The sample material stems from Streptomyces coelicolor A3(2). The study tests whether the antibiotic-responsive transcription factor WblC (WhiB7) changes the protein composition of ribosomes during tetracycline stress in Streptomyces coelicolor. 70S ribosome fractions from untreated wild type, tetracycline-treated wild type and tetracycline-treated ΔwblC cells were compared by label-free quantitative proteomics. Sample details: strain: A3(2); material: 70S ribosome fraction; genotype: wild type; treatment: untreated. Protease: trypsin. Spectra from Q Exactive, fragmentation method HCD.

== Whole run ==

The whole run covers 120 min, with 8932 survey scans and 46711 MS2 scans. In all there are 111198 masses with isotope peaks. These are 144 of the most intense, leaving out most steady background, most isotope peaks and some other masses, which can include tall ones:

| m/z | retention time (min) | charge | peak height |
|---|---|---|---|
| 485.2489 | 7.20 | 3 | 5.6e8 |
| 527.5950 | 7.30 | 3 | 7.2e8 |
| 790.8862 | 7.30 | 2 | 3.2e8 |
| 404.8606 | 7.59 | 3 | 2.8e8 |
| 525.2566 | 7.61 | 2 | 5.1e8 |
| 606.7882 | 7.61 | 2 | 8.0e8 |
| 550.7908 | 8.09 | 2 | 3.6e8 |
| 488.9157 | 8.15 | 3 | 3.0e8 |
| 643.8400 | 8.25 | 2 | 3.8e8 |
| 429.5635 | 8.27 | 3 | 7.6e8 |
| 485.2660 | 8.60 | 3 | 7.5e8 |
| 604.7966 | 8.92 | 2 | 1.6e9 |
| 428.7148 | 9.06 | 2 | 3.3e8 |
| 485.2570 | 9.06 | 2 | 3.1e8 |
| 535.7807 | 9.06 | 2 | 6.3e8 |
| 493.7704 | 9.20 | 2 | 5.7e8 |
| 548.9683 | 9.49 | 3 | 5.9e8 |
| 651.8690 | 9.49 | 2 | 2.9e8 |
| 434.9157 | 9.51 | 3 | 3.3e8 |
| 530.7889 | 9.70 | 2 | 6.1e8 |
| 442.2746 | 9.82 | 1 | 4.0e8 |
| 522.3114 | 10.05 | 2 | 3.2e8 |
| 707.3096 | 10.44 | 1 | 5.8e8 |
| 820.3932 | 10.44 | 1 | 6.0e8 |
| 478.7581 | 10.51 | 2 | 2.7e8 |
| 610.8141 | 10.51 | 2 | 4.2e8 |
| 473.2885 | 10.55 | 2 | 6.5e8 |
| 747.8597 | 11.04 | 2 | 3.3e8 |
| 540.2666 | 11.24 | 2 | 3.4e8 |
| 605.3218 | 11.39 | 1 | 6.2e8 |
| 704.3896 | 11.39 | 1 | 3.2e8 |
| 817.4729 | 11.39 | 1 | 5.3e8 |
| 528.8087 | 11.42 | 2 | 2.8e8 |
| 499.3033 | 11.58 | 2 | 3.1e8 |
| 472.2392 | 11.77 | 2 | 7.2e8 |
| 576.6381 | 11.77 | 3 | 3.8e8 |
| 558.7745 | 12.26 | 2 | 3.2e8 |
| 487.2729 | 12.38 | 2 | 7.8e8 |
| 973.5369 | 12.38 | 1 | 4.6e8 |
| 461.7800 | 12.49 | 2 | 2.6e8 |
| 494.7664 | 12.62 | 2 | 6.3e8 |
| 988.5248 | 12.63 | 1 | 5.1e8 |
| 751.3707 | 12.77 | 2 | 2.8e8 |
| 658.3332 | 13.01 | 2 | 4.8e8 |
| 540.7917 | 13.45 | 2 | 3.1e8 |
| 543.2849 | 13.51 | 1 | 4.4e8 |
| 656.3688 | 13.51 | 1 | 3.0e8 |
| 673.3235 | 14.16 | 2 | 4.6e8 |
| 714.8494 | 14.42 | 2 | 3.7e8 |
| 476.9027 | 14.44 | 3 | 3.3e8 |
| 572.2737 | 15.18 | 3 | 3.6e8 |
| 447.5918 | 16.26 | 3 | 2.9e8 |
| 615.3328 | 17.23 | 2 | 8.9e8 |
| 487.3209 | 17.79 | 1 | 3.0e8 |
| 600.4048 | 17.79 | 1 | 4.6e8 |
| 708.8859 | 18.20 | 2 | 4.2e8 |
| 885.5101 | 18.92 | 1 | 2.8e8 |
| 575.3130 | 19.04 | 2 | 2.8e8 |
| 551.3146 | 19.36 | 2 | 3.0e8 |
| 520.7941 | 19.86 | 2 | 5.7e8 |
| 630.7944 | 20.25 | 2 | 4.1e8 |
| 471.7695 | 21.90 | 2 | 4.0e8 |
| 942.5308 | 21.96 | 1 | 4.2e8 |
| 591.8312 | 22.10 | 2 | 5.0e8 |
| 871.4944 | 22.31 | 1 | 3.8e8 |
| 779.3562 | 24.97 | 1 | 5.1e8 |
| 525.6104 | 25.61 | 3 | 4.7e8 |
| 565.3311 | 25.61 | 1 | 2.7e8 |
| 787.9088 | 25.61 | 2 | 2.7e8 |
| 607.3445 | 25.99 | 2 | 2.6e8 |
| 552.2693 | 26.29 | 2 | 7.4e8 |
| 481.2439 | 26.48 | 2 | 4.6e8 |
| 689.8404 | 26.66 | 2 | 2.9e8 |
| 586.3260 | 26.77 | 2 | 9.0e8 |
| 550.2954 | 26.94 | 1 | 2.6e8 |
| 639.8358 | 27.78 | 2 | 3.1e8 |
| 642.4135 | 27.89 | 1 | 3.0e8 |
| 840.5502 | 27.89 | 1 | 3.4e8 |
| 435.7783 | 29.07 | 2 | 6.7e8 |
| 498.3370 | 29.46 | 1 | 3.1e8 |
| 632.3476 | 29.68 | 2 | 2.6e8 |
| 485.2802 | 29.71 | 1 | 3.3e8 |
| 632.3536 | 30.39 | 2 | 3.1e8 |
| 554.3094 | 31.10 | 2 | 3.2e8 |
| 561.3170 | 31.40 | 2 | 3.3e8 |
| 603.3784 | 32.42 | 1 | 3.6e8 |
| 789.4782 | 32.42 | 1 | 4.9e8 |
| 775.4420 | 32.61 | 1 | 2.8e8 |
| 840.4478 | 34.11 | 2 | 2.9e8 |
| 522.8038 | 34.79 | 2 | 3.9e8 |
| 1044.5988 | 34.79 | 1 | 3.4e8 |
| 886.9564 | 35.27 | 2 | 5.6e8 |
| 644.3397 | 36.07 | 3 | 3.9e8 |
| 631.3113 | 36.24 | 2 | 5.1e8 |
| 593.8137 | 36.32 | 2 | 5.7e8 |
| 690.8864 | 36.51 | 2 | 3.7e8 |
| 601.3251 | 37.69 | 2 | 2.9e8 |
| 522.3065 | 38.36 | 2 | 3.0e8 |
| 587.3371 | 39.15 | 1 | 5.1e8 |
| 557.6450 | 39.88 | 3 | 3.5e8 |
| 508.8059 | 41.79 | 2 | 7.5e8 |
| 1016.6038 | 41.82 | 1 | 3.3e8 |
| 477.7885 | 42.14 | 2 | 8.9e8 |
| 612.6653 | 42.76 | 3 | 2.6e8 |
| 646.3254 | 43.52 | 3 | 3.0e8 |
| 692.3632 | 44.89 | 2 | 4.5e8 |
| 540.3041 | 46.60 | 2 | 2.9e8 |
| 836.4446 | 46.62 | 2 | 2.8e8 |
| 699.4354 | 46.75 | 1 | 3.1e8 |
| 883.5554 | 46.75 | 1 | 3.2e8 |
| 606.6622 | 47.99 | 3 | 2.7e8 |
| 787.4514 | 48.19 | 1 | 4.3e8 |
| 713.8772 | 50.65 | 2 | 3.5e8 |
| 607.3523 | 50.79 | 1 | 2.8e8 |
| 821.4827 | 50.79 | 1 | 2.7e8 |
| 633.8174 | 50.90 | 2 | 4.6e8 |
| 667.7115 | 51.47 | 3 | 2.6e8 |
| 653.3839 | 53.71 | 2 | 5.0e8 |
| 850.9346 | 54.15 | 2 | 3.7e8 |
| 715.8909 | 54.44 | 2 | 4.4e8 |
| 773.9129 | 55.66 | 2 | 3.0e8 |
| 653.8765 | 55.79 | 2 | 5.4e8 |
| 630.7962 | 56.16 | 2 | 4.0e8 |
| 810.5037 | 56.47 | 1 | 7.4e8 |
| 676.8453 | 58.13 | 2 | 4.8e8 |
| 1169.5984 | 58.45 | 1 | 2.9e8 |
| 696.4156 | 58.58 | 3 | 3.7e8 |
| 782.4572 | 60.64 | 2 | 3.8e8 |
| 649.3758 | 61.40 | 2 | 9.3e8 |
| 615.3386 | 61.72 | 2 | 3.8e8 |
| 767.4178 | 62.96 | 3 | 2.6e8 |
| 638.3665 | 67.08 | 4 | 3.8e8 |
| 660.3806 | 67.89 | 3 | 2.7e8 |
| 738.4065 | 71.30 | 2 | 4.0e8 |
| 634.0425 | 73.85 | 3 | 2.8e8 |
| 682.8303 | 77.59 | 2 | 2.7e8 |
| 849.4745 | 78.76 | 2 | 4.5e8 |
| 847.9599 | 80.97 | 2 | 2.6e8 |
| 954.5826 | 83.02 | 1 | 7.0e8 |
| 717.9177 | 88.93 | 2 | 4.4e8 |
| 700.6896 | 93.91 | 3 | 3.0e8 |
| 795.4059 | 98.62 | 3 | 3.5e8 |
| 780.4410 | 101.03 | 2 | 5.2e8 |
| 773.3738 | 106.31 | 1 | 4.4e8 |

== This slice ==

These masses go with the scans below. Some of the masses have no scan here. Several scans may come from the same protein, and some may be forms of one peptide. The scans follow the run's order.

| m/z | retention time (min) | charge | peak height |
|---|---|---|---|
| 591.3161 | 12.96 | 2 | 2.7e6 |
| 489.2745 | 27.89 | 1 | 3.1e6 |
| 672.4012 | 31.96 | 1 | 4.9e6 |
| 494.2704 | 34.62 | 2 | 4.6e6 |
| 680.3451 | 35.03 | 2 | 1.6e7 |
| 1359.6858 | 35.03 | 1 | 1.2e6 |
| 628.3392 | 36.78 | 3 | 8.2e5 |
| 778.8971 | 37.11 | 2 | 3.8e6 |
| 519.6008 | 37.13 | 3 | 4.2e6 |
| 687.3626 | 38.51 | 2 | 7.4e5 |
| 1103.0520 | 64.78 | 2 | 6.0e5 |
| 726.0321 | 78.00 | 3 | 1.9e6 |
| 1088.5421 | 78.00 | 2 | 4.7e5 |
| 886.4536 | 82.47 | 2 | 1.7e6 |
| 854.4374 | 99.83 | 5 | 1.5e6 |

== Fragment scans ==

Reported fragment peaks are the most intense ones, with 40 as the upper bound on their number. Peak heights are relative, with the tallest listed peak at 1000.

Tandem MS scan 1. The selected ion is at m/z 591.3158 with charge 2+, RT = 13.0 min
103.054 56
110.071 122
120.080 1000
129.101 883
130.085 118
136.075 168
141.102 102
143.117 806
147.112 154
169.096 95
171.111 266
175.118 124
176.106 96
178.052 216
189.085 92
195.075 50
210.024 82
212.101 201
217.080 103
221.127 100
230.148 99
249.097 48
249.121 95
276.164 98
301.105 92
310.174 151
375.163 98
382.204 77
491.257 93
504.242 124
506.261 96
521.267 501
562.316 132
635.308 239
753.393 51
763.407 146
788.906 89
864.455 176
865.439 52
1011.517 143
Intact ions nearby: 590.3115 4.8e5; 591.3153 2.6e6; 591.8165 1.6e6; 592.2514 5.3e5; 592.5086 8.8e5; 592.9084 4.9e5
Peak assignments: 147.112 is y1, 310.174 is y2, 521.267 is y4, 635.308 is y5, 763.407 is y6, 382.204 is y6^2, 864.455 is y7, 1011.517 is y8, 506.261 is y8^2, 171.111 is b2, 129.101 is y1-H2O, 130.085 is y1-NH3, 504.242 is y4-NH3, 143.117 is a2, 212.101 is int NP, 221.127 is int FT-CO, 230.148 is int TK, 249.121 is int FT, 375.163 is int PNY, 491.257 is int FTKN, 120.080 is F immonium, 136.075 is Y immonium
Possible identities:
* AVFTKNPNYK 99%
From: Lipoprotein oligopeptide binding protein (SCO1655, Q9RJ53)

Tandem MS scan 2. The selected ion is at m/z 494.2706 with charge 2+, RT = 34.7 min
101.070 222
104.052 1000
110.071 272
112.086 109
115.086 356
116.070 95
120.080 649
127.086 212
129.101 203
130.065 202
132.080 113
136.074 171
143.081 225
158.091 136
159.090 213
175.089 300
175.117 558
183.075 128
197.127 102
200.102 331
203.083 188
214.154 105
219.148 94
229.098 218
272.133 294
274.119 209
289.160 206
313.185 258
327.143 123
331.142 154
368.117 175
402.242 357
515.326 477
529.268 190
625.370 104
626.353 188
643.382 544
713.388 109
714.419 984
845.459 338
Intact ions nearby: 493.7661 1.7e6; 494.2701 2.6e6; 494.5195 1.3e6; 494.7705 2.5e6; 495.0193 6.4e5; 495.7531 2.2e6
Peak assignments: 175.117 is y1, 289.160 is y2, 402.242 is y3, 515.326 is y4, 643.382 is y5, 714.419 is y6, 845.459 is y7, 143.081 is b2, 274.119 is b3, 158.091 is y1-NH3, 272.133 is y2-NH3, 626.353 is y5-NH3, 327.143 is b4-H2O, 115.086 is a2, 175.089 is int AM-CO, 200.102 is int AQ, 203.083 is int AM, 313.185 is int AQL, 331.142 is int MAQ, 101.070 is Q immonium, 104.052 is M immonium, 112.086 is R-NH3 immonium
Possible identities:
* AAMAQLINR 99%
From: Lipoprotein oligopeptide binding protein (SCO1655, Q9RJ53)

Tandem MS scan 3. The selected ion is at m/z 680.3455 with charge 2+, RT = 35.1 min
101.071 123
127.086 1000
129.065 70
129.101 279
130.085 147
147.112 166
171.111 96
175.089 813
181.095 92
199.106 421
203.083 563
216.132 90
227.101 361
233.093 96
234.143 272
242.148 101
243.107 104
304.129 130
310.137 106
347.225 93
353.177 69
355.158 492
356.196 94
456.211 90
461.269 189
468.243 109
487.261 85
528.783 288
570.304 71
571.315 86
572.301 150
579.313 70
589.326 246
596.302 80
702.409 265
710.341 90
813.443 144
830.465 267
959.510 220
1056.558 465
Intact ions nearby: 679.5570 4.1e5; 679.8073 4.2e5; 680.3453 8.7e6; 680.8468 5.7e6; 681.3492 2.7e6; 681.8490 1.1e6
Peak assignments: 147.112 is y1, 234.143 is y2, 347.225 is y3, 461.269 is y4, 589.326 is y5, 702.409 is y6, 830.465 is y7, 959.510 is y8, 1056.558 is y9, 528.783 is y9^2, 579.313 is y10^2, 203.083 is b2, 304.129 is b3, 129.101 is y1-H2O, 130.085 is y1-NH3, 216.132 is y2-H2O, 571.315 is y5-H2O, 572.301 is y5-NH3, 813.443 is y7-NH3, 570.304 is y10-H2O^2, 175.089 is a2, 171.111 is int TP-CO, 181.095 is int TP-H2O, 199.106 is int TP, 227.101 is int PE, 233.093 is int MT, 242.148 is int QI, 243.107 is int QN, 355.158 is int PEQ, 468.243 is int PEQI, 596.302 is int PEQIQ, 710.341 is int PEQIQN, 101.071 is Q immonium
Possible identities:
* AMTPEQIQNLSK 99%
From: Lipoprotein oligopeptide binding protein (SCO1655, Q9RJ53)

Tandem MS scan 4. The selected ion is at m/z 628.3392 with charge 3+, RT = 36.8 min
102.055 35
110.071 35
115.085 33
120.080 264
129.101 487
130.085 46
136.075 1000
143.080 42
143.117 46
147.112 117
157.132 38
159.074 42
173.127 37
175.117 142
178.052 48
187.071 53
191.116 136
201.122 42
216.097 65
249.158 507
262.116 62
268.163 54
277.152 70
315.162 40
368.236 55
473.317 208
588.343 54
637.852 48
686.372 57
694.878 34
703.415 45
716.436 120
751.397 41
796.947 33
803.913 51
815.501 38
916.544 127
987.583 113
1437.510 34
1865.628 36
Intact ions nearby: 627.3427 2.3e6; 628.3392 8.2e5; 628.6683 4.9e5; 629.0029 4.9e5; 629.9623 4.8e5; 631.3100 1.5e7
Peak assignments: 175.117 is y1, 473.317 is y4, 588.343 is y5, 716.436 is y6, 815.501 is y7, 916.544 is y8, 987.583 is y9, 637.852 is y12^2, 694.878 is y13^2, 803.913 is y15^2, 277.152 is b2, 249.158 is a2, 115.085 is int AA-CO, 143.080 is int AA, 159.074 is int DA-CO, 173.127 is int TV-CO, 187.071 is int DA, 201.122 is int TV, 216.097 is int NT, 262.116 is int FN, 315.162 is int DKA, 120.080 is F immonium, 136.075 is Y immonium
Possible identities:
* YLAFNTDAATVKDKAVR 90%
From: Lipoprotein oligopeptide binding protein (SCO1655, Q9RJ53)

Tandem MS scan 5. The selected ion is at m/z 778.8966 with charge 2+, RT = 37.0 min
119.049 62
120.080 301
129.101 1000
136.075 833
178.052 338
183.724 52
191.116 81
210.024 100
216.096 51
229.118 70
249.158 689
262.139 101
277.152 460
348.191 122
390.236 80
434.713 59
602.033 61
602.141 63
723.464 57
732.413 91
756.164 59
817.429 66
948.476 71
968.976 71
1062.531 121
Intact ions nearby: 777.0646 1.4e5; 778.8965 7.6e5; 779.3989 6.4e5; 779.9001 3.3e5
Peak assignments: 262.139 is y2, 390.236 is y3, 732.413 is y7, 948.476 is y9, 1062.531 is y10, 277.152 is b2, 348.191 is b3, 129.101 is y1-H2O, 249.158 is a2, 216.096 is int NT, 120.080 is F immonium, 136.075 is Y immonium
Possible identities:
* YLAFNTDAATVKDK 90%
From: Lipoprotein oligopeptide binding protein (SCO1655, Q9RJ53)

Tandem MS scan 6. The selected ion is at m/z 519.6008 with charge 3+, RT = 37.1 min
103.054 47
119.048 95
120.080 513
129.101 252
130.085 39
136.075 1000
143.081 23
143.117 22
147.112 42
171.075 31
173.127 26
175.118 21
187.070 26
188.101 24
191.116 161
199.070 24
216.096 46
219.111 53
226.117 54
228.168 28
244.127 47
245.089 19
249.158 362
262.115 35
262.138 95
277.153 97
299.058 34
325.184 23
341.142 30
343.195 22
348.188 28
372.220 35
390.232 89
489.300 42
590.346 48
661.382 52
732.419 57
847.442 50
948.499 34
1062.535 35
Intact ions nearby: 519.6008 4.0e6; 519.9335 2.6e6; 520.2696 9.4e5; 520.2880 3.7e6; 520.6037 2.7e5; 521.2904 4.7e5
Same neutral mass as scan 5, at another charge and at about the same time. Recurring here: scan 5's b2, b3, y2, y3, y7 and y10.
Peak assignments: 147.112 is y1, 262.138 is y2, 390.232 is y3, 489.300 is y4, 590.346 is y5, 661.382 is y6, 732.419 is y7, 847.442 is y8, 948.499 is y9, 1062.535 is y10, 277.153 is b2, 348.188 is b3, 129.101 is y1-H2O, 130.085 is y1-NH3, 244.127 is y2-H2O, 372.220 is y3-H2O, 249.158 is a2, 143.081 is int AA, 187.070 is int DA, 188.101 is int NT-CO, 191.116 is int AF-CO, 216.096 is int NT, 219.111 is int AF, 228.168 is int VK, 262.115 is int FN, 343.195 is int VKD, 120.080 is F immonium, 136.075 is Y immonium
Possible identities:
* YLAFNTDAATVKDK 99%
From: Lipoprotein oligopeptide binding protein (SCO1655, Q9RJ53)

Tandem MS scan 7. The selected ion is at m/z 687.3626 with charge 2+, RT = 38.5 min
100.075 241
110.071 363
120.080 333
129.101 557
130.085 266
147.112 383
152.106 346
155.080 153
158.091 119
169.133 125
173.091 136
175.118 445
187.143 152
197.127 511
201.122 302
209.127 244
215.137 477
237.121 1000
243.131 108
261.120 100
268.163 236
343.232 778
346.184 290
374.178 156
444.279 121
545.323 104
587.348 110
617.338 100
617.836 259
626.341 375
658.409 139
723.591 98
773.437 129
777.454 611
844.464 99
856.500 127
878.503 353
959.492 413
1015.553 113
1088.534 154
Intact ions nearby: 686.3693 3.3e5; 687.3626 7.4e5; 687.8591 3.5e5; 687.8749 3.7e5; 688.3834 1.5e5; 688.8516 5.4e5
Peak assignments: 147.112 is y1, 343.232 is y3, 444.279 is y4, 545.323 is y5, 658.409 is y6, 773.437 is y7, 844.464 is y8, 959.492 is y9, 1088.534 is y10, 173.091 is b2, 129.101 is y1-H2O, 130.085 is y1-NH3, 155.080 is b2-H2O, 268.163 is b3-H2O
Possible identities:
* ATLEDADITTPVK 90%
From: Lipoprotein oligopeptide binding protein (SCO1655, Q9RJ53)

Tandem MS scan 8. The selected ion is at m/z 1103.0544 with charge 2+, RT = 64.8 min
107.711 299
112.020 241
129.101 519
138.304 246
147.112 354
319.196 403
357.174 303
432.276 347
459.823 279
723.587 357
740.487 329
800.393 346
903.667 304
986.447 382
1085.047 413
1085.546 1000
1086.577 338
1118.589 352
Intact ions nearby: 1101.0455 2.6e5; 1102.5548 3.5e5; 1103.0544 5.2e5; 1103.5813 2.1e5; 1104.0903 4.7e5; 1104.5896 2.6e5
Peak assignments: 147.112 is y1, 319.196 is y3, 432.276 is y4, 986.447 is b10, 129.101 is y1-H2O, 357.174 is int IQD
Possible identities:
* GEADRLSAADSLTEIQDITAK isolated at M+1 90%
From: Lipoprotein oligopeptide binding protein (SCO1655, Q9RJ53)

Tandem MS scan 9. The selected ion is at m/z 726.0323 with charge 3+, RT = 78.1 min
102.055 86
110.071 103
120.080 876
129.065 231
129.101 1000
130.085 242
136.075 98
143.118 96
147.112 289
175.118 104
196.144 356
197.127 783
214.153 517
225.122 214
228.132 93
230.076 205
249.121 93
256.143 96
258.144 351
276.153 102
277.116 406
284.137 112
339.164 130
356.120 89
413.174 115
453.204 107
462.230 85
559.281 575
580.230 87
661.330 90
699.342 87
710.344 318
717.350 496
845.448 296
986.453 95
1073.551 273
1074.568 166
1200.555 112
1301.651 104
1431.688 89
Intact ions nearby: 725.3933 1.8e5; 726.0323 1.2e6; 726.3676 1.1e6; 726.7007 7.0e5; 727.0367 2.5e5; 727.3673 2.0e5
Peak assignments: 147.112 is y1, 276.153 is y2, 462.230 is y3, 559.281 is y4, 717.350 is y6, 845.448 is y7, 1073.551 is y9, 1301.651 is y11, 129.101 is y1-H2O, 130.085 is y1-NH3, 258.144 is y2-H2O, 699.342 is y6-H2O, 1431.688 is y12-NH3, 225.122 is b2-NH3, 339.164 is b3-NH3, 453.204 is b4-H2O, 710.344 is b7-H2O, 986.453 is b9-H2O, 1200.555 is b11-H2O, 214.153 is a2, 228.132 is int LN, 230.076 is int ND, 249.121 is int FE-CO, 256.143 is int PW-CO, 277.116 is int FE, 284.137 is int PW, 102.055 is E immonium, 120.080 is F immonium
Possible identities:
* QLNDSGLFEVDIKGTPWEK 90%
From: Lipoprotein oligopeptide binding protein (SCO1655, Q9RJ53)

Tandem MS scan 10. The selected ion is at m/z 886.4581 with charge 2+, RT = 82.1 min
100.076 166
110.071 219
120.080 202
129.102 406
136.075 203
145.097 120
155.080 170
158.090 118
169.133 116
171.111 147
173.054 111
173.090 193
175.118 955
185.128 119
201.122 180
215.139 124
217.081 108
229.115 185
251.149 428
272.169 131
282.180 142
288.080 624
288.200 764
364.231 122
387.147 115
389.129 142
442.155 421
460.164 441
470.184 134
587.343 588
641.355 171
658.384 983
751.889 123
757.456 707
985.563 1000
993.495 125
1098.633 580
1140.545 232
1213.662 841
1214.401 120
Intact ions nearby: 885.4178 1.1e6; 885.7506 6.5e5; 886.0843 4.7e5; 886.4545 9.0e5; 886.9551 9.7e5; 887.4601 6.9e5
Peak assignments: 175.118 is y1, 288.200 is y2, 587.343 is y5, 658.384 is y6, 757.456 is y7, 985.563 is y9, 1098.633 is y10, 1213.662 is y11, 173.090 is b2, 460.164 is b5, 158.090 is y1-NH3, 641.355 is y6-NH3, 155.080 is b2-H2O, 442.155 is b5-H2O, 145.097 is a2, 171.111 is int VA, 173.054 is int DG, 201.122 is int DL-CO, 217.081 is int TD, 229.115 is int DL, 288.080 is int DGD, 387.147 is int DGDV, 389.129 is int TDGD
Possible identities:
* ATDGDVDLVEVAGLEIR 90%
From: Lipoprotein oligopeptide binding protein (SCO1655, Q9RJ53)

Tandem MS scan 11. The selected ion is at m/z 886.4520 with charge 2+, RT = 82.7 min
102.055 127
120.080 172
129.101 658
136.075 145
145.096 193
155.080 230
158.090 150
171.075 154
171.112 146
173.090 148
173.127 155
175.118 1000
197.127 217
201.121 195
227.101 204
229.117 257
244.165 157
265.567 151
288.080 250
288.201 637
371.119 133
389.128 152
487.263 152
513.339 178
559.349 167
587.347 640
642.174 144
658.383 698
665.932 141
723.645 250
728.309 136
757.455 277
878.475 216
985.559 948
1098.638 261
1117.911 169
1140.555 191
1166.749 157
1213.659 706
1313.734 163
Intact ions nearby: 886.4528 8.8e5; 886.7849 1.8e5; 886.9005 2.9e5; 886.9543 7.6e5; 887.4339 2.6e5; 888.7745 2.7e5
The same precursor as scan 10. Recurring here: that scan's y1, y2, y5, y6, y7, y9, y10 and y11.
Peak assignments: 175.118 is y1, 288.201 is y2, 587.347 is y5, 658.383 is y6, 757.455 is y7, 985.559 is y9, 1098.638 is y10, 1213.659 is y11, 173.090 is b2, 158.090 is y1-NH3, 155.080 is b2-H2O, 145.096 is a2, 171.112 is int VA, 201.121 is int DL-CO, 229.117 is int DL, 288.080 is int DGD, 389.128 is int TDGD, 102.055 is E immonium
Possible identities:
* ATDGDVDLVEVAGLEIR 99%
From: Lipoprotein oligopeptide binding protein (SCO1655, Q9RJ53)

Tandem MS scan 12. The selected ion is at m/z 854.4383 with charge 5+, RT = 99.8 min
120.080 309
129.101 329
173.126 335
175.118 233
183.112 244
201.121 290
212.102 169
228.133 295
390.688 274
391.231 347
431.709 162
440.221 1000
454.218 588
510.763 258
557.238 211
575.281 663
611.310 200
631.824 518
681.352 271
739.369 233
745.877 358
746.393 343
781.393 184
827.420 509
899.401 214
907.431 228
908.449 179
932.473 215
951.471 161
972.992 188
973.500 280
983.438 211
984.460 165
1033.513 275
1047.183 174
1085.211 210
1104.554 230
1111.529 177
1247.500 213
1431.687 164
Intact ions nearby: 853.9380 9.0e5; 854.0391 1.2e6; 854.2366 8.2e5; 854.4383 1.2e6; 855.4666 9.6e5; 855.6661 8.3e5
Peak assignments: 391.231 is y3, 1111.529 is y10, 681.352 is y12^2, 228.133 is b2, 129.101 is y1-H2O, 440.221 is y8-NH3^2, 745.877 is y13-H2O^2, 120.080 is F immonium
Possible identities:
* INADTEVASILSTVDTVETKGDREVIFHLNTADATFPFK isolated at M+3 60%
* something else 40%
From: Lipoprotein oligopeptide binding protein (SCO1655, Q9RJ53), if the peptide is right

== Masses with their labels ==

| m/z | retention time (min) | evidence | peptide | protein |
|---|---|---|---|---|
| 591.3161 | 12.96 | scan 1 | AVFTKNPNYK | Lipoprotein oligopeptide binding protein (Q9RJ53) |
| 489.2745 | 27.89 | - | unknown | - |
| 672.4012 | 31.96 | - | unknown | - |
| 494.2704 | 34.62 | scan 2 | AAMAQLINR | Lipoprotein oligopeptide binding protein (Q9RJ53) |
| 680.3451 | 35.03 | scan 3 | AMTPEQIQNLSK | Lipoprotein oligopeptide binding protein (Q9RJ53) |
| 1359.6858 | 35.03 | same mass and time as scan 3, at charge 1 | AMTPEQIQNLSK | Lipoprotein oligopeptide binding protein (Q9RJ53) |
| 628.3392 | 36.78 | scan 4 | YLAFNTDAATVKDKAVR | Lipoprotein oligopeptide binding protein (Q9RJ53) |
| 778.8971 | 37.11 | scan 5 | YLAFNTDAATVKDK | Lipoprotein oligopeptide binding protein (Q9RJ53) |
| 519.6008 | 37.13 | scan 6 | YLAFNTDAATVKDK | Lipoprotein oligopeptide binding protein (Q9RJ53) |
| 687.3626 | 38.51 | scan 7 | ATLEDADITTPVK | Lipoprotein oligopeptide binding protein (Q9RJ53) |
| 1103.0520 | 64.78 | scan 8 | GEADRLSAADSLTEIQDITAK isolated at M+1 | Lipoprotein oligopeptide binding protein (Q9RJ53) |
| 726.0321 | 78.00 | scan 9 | QLNDSGLFEVDIKGTPWEK | Lipoprotein oligopeptide binding protein (Q9RJ53) |
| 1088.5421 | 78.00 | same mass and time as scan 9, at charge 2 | QLNDSGLFEVDIKGTPWEK | Lipoprotein oligopeptide binding protein (Q9RJ53) |
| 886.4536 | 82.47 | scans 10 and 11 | ATDGDVDLVEVAGLEIR | Lipoprotein oligopeptide binding protein (Q9RJ53) |
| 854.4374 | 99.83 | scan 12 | INADTEVASILSTVDTVETKGDREVIFHLNTADATFPFK isolated at M+3 (uncertain) | Lipoprotein oligopeptide binding protein (Q9RJ53), if the peptide is right |

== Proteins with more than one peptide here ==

- Scans 1, 2, 3, 4, 5, 6, 7, 8, 9, 10 and 11: 9 peptides of Lipoprotein oligopeptide binding protein (SCO1655, Q9RJ53). These scans cover residues 216-225, 261-315, 359-371, 395-413 and 470-490 of its 534 residues. Scan 12 may belong here too.